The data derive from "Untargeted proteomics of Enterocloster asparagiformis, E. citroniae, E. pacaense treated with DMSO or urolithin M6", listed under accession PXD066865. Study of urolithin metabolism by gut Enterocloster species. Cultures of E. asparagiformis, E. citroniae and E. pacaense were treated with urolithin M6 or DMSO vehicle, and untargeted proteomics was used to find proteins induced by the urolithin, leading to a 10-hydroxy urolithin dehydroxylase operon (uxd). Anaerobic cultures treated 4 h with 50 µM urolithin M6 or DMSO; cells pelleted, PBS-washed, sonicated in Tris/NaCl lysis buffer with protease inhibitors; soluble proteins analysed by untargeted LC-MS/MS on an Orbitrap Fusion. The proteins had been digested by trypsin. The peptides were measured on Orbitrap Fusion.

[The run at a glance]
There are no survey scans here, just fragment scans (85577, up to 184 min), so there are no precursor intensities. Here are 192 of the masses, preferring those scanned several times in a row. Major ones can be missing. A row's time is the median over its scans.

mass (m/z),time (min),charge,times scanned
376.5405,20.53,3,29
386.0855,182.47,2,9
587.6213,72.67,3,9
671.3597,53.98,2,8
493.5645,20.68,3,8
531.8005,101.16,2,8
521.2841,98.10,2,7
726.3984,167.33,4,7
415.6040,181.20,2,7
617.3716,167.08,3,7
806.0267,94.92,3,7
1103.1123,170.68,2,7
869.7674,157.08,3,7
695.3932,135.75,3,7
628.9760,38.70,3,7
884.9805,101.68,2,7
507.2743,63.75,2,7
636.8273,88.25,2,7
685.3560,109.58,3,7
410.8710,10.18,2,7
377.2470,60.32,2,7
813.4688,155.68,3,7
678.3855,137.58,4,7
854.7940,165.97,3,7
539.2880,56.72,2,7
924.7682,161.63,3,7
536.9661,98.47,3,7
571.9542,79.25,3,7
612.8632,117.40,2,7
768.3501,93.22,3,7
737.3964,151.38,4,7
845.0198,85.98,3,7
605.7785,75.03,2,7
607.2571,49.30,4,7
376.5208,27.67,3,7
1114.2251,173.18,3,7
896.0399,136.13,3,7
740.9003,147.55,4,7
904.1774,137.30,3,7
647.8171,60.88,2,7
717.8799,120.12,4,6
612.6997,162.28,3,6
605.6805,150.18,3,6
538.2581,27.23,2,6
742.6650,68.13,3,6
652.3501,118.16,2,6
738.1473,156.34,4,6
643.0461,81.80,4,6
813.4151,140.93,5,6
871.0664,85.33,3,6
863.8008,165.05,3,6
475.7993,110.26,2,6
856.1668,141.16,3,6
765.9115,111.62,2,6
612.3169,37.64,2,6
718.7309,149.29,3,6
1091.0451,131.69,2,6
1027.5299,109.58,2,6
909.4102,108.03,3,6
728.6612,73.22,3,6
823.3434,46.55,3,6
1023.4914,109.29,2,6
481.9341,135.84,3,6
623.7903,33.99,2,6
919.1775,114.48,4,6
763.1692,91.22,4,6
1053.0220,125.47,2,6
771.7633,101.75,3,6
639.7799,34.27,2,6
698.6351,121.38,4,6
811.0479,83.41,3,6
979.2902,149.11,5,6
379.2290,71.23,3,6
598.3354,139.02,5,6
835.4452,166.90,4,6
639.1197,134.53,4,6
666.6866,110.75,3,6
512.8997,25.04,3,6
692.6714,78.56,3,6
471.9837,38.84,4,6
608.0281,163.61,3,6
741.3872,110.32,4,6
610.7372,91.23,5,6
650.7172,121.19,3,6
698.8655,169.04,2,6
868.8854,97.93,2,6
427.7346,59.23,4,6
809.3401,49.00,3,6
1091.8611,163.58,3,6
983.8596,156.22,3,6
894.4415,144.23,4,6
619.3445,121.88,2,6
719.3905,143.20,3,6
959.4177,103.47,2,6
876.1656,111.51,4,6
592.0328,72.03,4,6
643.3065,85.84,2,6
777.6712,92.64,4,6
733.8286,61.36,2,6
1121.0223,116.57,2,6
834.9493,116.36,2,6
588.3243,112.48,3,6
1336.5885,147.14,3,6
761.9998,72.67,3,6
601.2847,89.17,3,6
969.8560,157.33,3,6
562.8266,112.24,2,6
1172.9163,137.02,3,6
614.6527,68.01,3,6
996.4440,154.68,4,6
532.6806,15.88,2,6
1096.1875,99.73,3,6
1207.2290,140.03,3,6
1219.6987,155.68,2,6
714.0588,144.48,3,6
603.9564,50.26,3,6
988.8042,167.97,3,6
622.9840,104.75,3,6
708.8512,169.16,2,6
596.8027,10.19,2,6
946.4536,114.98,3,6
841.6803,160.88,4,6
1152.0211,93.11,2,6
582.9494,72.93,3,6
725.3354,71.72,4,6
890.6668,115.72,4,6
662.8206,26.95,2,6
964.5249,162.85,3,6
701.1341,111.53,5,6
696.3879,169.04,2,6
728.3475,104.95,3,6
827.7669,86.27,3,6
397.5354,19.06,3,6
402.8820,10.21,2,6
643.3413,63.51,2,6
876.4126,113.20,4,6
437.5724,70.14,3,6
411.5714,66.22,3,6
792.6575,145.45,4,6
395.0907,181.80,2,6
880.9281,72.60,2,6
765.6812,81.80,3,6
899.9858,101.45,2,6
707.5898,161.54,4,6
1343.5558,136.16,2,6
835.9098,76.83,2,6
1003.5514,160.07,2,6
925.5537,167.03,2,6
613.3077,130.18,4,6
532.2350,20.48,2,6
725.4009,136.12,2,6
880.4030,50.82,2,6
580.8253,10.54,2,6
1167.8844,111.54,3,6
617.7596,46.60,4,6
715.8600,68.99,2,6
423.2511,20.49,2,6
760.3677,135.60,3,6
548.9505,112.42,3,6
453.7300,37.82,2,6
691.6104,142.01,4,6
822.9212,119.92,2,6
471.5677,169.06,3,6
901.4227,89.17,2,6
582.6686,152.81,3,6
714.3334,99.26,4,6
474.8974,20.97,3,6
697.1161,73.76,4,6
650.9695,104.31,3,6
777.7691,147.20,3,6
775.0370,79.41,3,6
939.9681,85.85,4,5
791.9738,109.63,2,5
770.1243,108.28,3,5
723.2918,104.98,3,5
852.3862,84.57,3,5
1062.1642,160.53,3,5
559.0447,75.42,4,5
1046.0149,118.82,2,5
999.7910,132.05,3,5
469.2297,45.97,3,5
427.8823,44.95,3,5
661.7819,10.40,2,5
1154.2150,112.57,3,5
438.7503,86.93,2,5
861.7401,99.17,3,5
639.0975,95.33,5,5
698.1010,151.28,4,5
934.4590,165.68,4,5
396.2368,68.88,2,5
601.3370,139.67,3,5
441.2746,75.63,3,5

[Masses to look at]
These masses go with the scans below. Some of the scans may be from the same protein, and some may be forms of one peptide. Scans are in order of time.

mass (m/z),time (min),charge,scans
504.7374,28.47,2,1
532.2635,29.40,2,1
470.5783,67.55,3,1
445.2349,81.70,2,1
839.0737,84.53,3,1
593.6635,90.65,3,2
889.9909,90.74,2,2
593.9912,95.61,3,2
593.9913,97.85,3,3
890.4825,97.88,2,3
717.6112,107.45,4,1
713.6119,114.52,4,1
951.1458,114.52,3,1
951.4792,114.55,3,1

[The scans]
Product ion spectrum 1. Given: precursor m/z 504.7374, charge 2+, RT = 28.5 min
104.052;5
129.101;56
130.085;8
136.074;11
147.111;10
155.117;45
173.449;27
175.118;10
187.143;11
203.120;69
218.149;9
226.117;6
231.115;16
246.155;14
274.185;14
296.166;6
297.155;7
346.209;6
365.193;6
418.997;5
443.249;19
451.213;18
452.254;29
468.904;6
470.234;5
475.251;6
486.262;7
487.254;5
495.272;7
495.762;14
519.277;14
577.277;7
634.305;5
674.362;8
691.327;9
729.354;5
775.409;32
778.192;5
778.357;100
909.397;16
Best candidate: VMSGDTAEAK
Chance of being right: 99%
Protein: Large ribosomal subunit protein uL2 (rplB, A0A3E2V8H8, Enterocloster citroniae)
Peak annotations:
  104.052 imm M
  129.101 y1-18
  130.085 y1-17
  147.111 y1
  203.120 a2
  218.149 y2
  231.115 b2
  519.277 y5
  634.305 y6
  691.327 y7
  778.357 y8
  909.397 y9

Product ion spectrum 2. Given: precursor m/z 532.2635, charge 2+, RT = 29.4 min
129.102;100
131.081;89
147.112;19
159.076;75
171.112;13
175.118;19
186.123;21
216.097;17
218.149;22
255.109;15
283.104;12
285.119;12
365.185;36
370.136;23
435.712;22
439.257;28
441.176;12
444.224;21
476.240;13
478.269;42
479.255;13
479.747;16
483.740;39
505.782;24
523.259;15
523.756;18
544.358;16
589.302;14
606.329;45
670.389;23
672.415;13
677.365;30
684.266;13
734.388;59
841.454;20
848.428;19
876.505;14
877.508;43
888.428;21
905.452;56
Best candidate: SAGNGAQLM[Oxidation]AK
Chance of being right: 99%
Protein: Large ribosomal subunit protein uL2 (rplB, A0A3E2V8H8, Enterocloster citroniae)
Peak annotations:
  129.102 y1-18
  131.081 a2
  147.112 y1
  159.076 b2
  216.097 b3
  218.149 y2
  365.185 y3
  370.136 b5-17
  441.176 b6-17
  478.269 y4
  523.259 precursor-18^2+
  523.756 precursor-17^2+
  589.302 y5-17
  606.329 y5
  670.389 y7-64
  677.365 y6
  734.388 y7
  841.454 y9-64
  848.428 y8
  888.428 y9-17
  905.452 y9

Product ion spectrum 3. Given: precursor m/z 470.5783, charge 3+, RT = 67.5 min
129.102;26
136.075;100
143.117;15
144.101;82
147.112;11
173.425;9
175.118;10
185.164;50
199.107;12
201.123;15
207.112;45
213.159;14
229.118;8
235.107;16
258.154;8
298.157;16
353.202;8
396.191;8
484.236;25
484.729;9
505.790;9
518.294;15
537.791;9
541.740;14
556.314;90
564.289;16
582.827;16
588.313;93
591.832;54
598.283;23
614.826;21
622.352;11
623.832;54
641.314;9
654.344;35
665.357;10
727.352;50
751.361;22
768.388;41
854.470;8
Best candidate: YATLRLPSGEM[Oxidation]R
Chance of being right: 90%
Protein: Large ribosomal subunit protein uL2 (rplB, A0A3E2V8H8, Enterocloster citroniae)
Peak annotations:
  136.075 imm Y
  175.118 y1
  207.112 a2
  235.107 b2
  258.154 y2-64
  505.790 y9-64^2+
  537.791 y9^2+
  556.314 y10-64^2+
  588.313 y10^2+
  591.832 y11-64^2+
  614.826 y11-18^2+
  623.832 y11^2+

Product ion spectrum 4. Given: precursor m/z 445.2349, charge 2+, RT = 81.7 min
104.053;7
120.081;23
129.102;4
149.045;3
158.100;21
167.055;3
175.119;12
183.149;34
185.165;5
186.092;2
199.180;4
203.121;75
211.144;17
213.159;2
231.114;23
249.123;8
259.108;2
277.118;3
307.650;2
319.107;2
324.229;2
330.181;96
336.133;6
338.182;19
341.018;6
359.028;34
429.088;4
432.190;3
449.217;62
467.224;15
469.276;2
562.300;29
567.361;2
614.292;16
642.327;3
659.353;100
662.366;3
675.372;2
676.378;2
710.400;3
Best candidate: MVPIIC[+58.0055]R
Chance of being right: 90%
Protein: Large ribosomal subunit protein uL2 (rplB, A0A3E2V8H8, Enterocloster citroniae)
Peak annotations:
  104.053 imm M
  175.119 y1
  183.149 int(PI-28)
  203.121 a2
  211.144 int(PI)
  231.114 b2
  319.107 y2-17
  324.229 int(PII)
  330.181 y5^2+
  336.133 y2
  432.190 y3-17
  449.217 y3
  562.300 y4
  642.327 y5-17
  659.353 y5

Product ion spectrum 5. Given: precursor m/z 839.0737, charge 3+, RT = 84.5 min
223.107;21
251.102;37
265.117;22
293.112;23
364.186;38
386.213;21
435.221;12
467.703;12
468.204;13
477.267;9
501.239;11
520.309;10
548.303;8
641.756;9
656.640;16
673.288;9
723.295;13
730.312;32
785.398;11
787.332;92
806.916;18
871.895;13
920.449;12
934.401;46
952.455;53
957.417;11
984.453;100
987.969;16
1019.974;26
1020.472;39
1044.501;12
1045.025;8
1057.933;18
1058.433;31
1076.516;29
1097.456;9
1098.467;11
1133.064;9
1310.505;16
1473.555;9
Best candidate: SYILAPQGLTDGM[Oxidation]KVM[Oxidation]SGDTAEAK
Chance of being right: 60%
Protein: Large ribosomal subunit protein uL2 (rplB, A0A3E2V8H8, Enterocloster citroniae), if the peptide is right
Peak annotations:
  223.107 a2
  251.102 b2
  364.186 b3
  477.267 b4
  520.309 a5
  548.303 b5
  871.895 y17^2+
  952.455 y19-64^2+
  984.453 y19^2+
  987.969 y20-64^2+
  1019.974 y20^2+
  1020.472 y20^2+ 13C
  1076.516 y21^2+
  1133.064 y22^2+

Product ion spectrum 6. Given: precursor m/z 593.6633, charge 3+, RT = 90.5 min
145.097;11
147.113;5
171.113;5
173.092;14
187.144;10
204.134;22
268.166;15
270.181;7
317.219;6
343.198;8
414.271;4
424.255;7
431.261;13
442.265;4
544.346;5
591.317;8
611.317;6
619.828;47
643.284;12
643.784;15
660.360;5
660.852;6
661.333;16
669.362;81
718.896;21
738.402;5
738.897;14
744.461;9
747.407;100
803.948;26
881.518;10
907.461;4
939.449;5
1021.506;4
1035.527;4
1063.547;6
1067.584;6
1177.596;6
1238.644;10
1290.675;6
Best candidate: ATIGVVGNGEHSLINIGK
Chance of being right: 99%
Protein: Large ribosomal subunit protein uL2 (rplB, A0A3E2V8H8, Enterocloster citroniae)
Peak annotations:
  145.097 a2
  147.113 y1
  171.113 int(IG)
  173.092 b2
  204.134 y2
  268.166 b3-18
  270.181 int(IGV)
  317.219 y3
  343.198 b4
  414.271 a5
  424.255 b5-18
  431.261 y4
  442.265 b5
  544.346 y5
  591.317 y11^2+
  611.317 y12-17^2+
  619.828 y12^2+
  660.360 y13-18^2+
  660.852 y13-17^2+
  669.362 y13^2+
  718.896 y14^2+
  738.402 y15-18^2+
  738.897 y15-17^2+
  744.461 y7
  747.407 y15^2+
  803.948 y16^2+
  881.518 y8
  1035.527 b11
  1067.584 y10
  1238.644 y12

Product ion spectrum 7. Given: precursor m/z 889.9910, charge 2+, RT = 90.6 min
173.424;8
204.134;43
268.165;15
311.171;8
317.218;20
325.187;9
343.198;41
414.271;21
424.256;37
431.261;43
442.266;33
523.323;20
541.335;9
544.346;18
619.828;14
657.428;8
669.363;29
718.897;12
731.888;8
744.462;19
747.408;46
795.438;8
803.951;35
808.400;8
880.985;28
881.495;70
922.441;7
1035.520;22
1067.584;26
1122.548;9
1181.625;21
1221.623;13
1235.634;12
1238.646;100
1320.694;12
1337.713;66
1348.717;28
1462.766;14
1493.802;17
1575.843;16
The same neutral mass as scan 6, at another charge and at about the same time. Recurring here: scan 6's y7, y10, y12, y12^2+, y13^2+, y14^2+, y15^2+ and y16^2+.
Best candidate: ATIGVVGNGEHSLINIGK
Chance of being right: 99%
Protein: Large ribosomal subunit protein uL2 (rplB, A0A3E2V8H8, Enterocloster citroniae)
Peak annotations:
  204.134 y2
  268.165 b3-18
  317.218 y3
  325.187 b4-18
  343.198 b4
  414.271 a5
  424.256 b5-18
  431.261 y4
  442.266 b5
  523.323 b6-18
  541.335 b6
  544.346 y5
  619.828 y12^2+
  657.428 y6
  669.363 y13^2+
  718.897 y14^2+
  731.888 b15^2+
  744.462 y7
  747.408 y15^2+
  795.438 y16-17^2+
  803.951 y16^2+
  880.985 precursor-18^2+
  1035.520 b11
  1067.584 y10
  1122.548 b12
  1181.625 y11
  1221.623 y12-17
  1235.634 b13
  1238.646 y12
  1320.694 y13-17
  1337.713 y13
  1348.717 b14
  1462.766 b15
  1493.802 y15
  1575.843 b16

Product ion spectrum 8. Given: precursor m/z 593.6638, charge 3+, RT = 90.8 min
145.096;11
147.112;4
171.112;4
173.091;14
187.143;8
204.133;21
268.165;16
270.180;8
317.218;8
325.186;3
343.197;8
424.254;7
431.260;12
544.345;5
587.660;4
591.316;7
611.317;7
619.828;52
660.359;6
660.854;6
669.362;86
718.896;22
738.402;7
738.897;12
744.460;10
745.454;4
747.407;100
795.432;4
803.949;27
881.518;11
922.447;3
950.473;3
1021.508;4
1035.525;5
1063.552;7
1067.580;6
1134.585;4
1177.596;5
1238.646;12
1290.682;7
The same precursor as scan 6 and at about the same time. The peaks in common include scan 6's y10, y11^2+, y12, y12^2+, y13^2+, y14^2+, y15^2+ and y16^2+.
Best candidate: ATIGVVGNGEHSLINIGK
Chance of being right: 99%
Protein: Large ribosomal subunit protein uL2 (rplB, A0A3E2V8H8, Enterocloster citroniae)
Peak annotations:
  145.096 a2
  147.112 y1
  171.112 int(IG)
  173.091 b2
  204.133 y2
  268.165 b3-18
  270.180 int(IGV)
  317.218 y3
  325.186 b4-18
  343.197 b4
  424.254 b5-18
  431.260 y4
  544.345 y5
  587.660 precursor-18^3+
  591.316 y11^2+
  611.317 y12-17^2+
  619.828 y12^2+
  660.359 y13-18^2+
  660.854 y13-17^2+
  669.362 y13^2+
  718.896 y14^2+
  738.402 y15-18^2+
  738.897 y15-17^2+
  744.460 y7
  747.407 y15^2+
  795.432 y16-17^2+
  803.949 y16^2+
  881.518 y8
  1035.525 b11
  1067.580 y10
  1238.646 y12

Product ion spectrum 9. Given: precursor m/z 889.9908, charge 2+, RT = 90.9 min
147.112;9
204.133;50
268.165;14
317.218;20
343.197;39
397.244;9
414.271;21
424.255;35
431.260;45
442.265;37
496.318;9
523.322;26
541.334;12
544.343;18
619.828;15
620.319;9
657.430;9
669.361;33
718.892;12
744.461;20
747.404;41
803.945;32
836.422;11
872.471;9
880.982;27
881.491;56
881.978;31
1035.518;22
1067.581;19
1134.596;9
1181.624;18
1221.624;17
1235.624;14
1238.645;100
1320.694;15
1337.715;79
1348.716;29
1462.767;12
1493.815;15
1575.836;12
Same precursor as scan 7 and at about the same time. Shared peaks include that scan's y12, y12^2+, y13, y13^2+, y14^2+, y15, y15^2+ and y16^2+.
Best candidate: ATIGVVGNGEHSLINIGK
Chance of being right: 99%
Protein: Large ribosomal subunit protein uL2 (rplB, A0A3E2V8H8, Enterocloster citroniae)
Peak annotations:
  147.112 y1
  204.133 y2
  268.165 b3-18
  317.218 y3
  343.197 b4
  414.271 a5
  424.255 b5-18
  431.260 y4
  442.265 b5
  523.322 b6-18
  541.334 b6
  544.343 y5
  619.828 y12^2+
  657.430 y6
  669.361 y13^2+
  718.892 y14^2+
  744.461 y7
  747.404 y15^2+
  803.945 y16^2+
  880.982 precursor-18^2+
  881.491 precursor-18^2+ 13C
  1035.518 b11
  1067.581 y10
  1181.624 y11
  1221.624 y12-17
  1235.624 b13
  1238.645 y12
  1320.694 y13-17
  1337.715 y13
  1348.716 b14
  1462.767 b15
  1493.815 y15
  1575.836 b16

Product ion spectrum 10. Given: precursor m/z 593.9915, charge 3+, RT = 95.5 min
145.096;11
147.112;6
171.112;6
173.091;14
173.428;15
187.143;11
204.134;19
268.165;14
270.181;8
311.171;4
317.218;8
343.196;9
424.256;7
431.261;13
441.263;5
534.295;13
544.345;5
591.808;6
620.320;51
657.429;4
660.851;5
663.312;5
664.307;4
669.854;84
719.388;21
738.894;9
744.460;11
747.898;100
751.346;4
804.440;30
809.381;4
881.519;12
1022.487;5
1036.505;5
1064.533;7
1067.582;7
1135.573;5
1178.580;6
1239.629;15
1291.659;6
Against scan 8, the neutral mass is about 0.98 Da heavier. Recurring here: scan 8's y1, y2, y3, y4, y5, y7, y8 and y10. Shifted by that mass, divided by the ion's charge: scan 8's b11 to 1036.505, y11^2+ to 591.808, y12 to 1239.629, y12^2+ to 620.320, y13^2+ to 669.854.
Best candidate: ATIGVVGN[Deamidated]GEHSLINIGK
Chance of being right: 99%
Protein: Large ribosomal subunit protein uL2 (rplB, A0A3E2V8H8, Enterocloster citroniae)
Peak annotations:
  145.096 a2
  147.112 y1
  171.112 int(IG)
  173.091 b2
  204.134 y2
  268.165 b3-18
  270.181 int(IGV)
  317.218 y3
  343.196 b4
  424.256 b5-18
  431.261 y4
  441.263 y8^2+
  534.295 y10^2+
  544.345 y5
  591.808 y11^2+
  620.320 y12^2+
  657.429 y6
  660.851 y13-18^2+
  669.854 y13^2+
  719.388 y14^2+
  738.894 y15-18^2+
  744.460 y7
  747.898 y15^2+
  804.440 y16^2+
  881.519 y8
  1036.505 b11
  1067.582 y10
  1239.629 y12

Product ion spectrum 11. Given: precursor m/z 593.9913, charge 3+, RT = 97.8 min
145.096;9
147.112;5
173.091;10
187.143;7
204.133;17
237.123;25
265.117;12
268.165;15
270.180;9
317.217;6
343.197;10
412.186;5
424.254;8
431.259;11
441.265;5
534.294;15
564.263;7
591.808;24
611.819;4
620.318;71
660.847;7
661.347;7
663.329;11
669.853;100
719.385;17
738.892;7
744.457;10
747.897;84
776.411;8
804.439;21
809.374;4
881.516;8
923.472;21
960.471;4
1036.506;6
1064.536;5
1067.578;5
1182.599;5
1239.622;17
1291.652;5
The same precursor as scan 10, but 2 min later. The peaks in common include scan 10's y10^2+, y11^2+, y12, y12^2+, y13^2+, y14^2+, y15^2+ and y16^2+.
Best candidate: ATIGVVGN[Deamidated]GEHSLINIGK
Chance of being right: 99%
Protein: Large ribosomal subunit protein uL2 (rplB, A0A3E2V8H8, Enterocloster citroniae)
Peak annotations:
  145.096 a2
  147.112 y1
  173.091 b2
  204.133 y2
  268.165 b3-18
  270.180 int(IGV)
  317.217 y3
  343.197 b4
  424.254 b5-18
  431.259 y4
  441.265 y8^2+
  534.294 y10^2+
  591.808 y11^2+
  620.318 y12^2+
  660.847 y13-18^2+
  661.347 y13-18^2+ 13C
  669.853 y13^2+
  719.385 y14^2+
  738.892 y15-18^2+
  744.457 y7
  747.897 y15^2+
  804.439 y16^2+
  881.516 y8
  1036.506 b11
  1067.578 y10
  1182.599 y11
  1239.622 y12

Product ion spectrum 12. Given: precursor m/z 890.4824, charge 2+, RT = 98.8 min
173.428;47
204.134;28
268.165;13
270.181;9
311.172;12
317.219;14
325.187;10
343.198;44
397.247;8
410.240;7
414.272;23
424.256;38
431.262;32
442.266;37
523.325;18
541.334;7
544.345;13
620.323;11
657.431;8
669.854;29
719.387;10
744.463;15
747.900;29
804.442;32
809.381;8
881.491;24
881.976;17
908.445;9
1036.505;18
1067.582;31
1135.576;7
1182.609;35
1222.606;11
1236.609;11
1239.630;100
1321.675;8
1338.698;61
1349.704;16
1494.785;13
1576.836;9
Same neutral mass as scan 11, in a different charge state. The peaks in common include that scan's y10, y11, y12, y12^2+, y13^2+, y14^2+, y15^2+ and y16^2+.
Best candidate: ATIGVVGN[Deamidated]GEHSLINIGK
Chance of being right: 98%
Protein: Large ribosomal subunit protein uL2 (rplB, A0A3E2V8H8, Enterocloster citroniae)
Peak annotations:
  204.134 y2
  268.165 b3-18
  270.181 int(IGV)
  317.219 y3
  325.187 b4-18
  343.198 b4
  414.272 a5
  424.256 b5-18
  431.262 y4
  442.266 b5
  523.325 b6-18
  541.334 b6
  544.345 y5
  620.323 y12^2+
  657.431 y6
  669.854 y13^2+
  719.387 y14^2+
  744.463 y7
  747.900 y15^2+
  804.442 y16^2+
  881.976 precursor-17^2+
  1036.505 b11
  1067.582 y10
  1182.609 y11
  1222.606 y12-17
  1236.609 b13
  1239.630 y12
  1321.675 y13-17
  1338.698 y13
  1349.704 b14
  1494.785 y15
  1576.836 b16

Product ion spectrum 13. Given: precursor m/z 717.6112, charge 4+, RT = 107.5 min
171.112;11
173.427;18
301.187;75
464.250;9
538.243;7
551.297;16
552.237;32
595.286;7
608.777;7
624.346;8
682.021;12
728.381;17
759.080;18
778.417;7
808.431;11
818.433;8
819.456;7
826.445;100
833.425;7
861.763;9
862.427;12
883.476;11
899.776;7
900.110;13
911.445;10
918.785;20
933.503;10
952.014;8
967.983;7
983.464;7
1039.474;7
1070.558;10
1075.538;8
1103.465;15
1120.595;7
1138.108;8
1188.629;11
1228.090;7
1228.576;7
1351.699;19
Best candidate: LGNC[+58.0055]M[+15.9949]PLYHIPVGTQVHNIELYPGK
Chance of being right: 90%
Protein: Large ribosomal subunit protein uL2 (rplB, A0A3E2V8H8, Enterocloster citroniae)
Peak annotations:
  171.112 b2
  301.187 y3
  464.250 y4
  551.297 y15^3+
  552.237 b9^2+
  608.777 b10^2+
  624.346 int(PLYHI)
  728.381 y13^2+
  759.080 y20^3+
  819.456 y7
  826.445 y15^2+
  861.763 y22^3+
  899.776 y23^3+
  900.110 y23^3+ 13C
  918.785 y24^3+
  933.503 y8
  1070.558 y9
  1103.465 b9
  1138.108 y20^2+

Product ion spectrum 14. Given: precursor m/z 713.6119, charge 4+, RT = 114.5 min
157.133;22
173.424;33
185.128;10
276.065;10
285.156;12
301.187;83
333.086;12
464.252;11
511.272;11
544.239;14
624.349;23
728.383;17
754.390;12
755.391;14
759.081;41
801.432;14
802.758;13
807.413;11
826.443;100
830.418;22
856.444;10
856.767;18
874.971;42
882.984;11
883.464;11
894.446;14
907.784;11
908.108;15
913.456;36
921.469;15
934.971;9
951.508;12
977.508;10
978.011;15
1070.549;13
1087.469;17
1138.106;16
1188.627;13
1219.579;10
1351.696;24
Compared with scan 13, the neutral mass is about 16.00 Da lighter. Shared peaks include that scan's y3, y4, y9, y13^2+, y15^2+, y20^2+ and y20^3+. Shifted by that mass, divided by the ion's charge: that scan's b9 to 1087.469, b9^2+ to 544.239, y23^3+ to 894.446, y24^3+ to 913.456.
Best candidate: LGNC[+58.0055]MPLYHIPVGTQVHNIELYPGK
Chance of being right: 90%
Protein: Large ribosomal subunit protein uL2 (rplB, A0A3E2V8H8, Enterocloster citroniae)
Peak annotations:
  276.065 int(NC[+58.0055])
  285.156 b3
  301.187 y3
  333.086 int(GNC[+58.0055])
  464.252 y4
  544.239 b9^2+
  624.349 int(PLYHI)
  728.383 y13^2+
  759.081 y20^3+
  802.758 y21^3+
  826.443 y15^2+
  882.984 y16^2+
  894.446 y23^3+
  913.456 y24^3+
  951.508 y17^2+
  1070.549 y9
  1087.469 b9
  1138.106 y20^2+

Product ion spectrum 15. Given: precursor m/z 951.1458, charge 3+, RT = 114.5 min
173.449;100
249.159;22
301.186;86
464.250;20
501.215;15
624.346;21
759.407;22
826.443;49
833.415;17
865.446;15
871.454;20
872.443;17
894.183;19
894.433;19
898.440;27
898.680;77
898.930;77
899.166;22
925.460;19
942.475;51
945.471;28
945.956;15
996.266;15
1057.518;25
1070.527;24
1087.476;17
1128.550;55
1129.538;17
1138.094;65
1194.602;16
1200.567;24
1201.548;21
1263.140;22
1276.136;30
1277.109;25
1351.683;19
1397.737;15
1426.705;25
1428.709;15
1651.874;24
Same neutral mass as scan 14, in a different charge state and at about the same time. Recurring here: scan 14's b9, y3, y4, y15^2+ and y20^2+.
Best candidate: LGNC[+58.0055]MPLYHIPVGTQVHNIELYPGK
Chance of being right: 60%
Protein: Large ribosomal subunit protein uL2 (rplB, A0A3E2V8H8, Enterocloster citroniae), if the peptide is right
Peak annotations:
  301.186 y3
  464.250 y4
  624.346 int(PLYHI)
  826.443 y15^2+
  945.471 precursor-17^3+
  1087.476 b9
  1129.538 b20-17^2+
  1138.094 y20^2+
  1194.602 b21^2+
  1200.567 b10
  1276.136 b22^2+
  1651.874 y15

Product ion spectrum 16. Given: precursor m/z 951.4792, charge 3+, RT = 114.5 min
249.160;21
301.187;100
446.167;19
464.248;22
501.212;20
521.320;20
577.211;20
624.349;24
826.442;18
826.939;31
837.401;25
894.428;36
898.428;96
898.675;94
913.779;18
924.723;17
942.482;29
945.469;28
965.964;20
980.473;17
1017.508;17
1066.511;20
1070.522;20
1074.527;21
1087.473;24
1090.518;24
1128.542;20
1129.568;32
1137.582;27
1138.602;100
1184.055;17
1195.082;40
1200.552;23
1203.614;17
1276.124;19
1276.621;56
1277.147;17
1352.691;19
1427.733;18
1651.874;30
Best candidate: LGNC[+58.0055]MPLYHIPVGTQVHNIELYPGK as its M+1 isotope
Chance of being right: 85%
Protein: Large ribosomal subunit protein uL2 (rplB, A0A3E2V8H8, Enterocloster citroniae)
Peak annotations:
  301.187 y3
  446.167 b4
  464.248 y4
  577.211 b5
  624.349 int(PLYHI)
  826.442 y15^2+
  826.939 y15^2+ 13C
  945.469 precursor-17^3+
  1087.473 b9
  1200.552 b10
  1276.124 b22^2+
  1276.621 b22^2+ 13C
  1651.874 y15

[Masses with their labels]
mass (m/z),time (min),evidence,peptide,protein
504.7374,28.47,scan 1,VMSGDTAEAK,rplB
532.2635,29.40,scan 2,SAGNGAQLM[Oxidation]AK,rplB
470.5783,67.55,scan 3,YATLRLPSGEM[Oxidation]R,rplB
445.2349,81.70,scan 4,MVPIIC[+58.0055]R,rplB
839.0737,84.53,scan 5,SYILAPQGLTDGM[Oxidation]KVM[Oxidation]SGDTAEAK (uncertain),"rplB, if the peptide is right"
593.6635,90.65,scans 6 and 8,ATIGVVGNGEHSLINIGK,rplB
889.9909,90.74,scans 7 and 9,ATIGVVGNGEHSLINIGK,rplB
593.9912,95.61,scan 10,ATIGVVGN[Deamidated]GEHSLINIGK,rplB
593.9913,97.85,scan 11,ATIGVVGN[Deamidated]GEHSLINIGK,rplB
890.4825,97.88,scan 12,ATIGVVGN[Deamidated]GEHSLINIGK,rplB
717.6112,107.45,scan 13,LGNC[+58.0055]M[+15.9949]PLYHIPVGTQVHNIELYPGK,rplB
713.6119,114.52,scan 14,LGNC[+58.0055]MPLYHIPVGTQVHNIELYPGK,rplB
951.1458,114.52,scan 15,LGNC[+58.0055]MPLYHIPVGTQVHNIELYPGK (uncertain),"rplB, if the peptide is right"
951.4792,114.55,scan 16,LGNC[+58.0055]MPLYHIPVGTQVHNIELYPGK as its M+1 isotope,rplB

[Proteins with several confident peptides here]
- Scans 1, 2, 3, 4, 6, 7, 8, 9, 10, 11, 12, 13, 14 and 16: 6 peptides of Large ribosomal subunit protein uL2 (rplB, A0A3E2V8H8, Enterocloster citroniae). These scans cover residues 117-151, 158-168 and 172-208 of its 281 residues. Scans 5 and 15 may belong here too.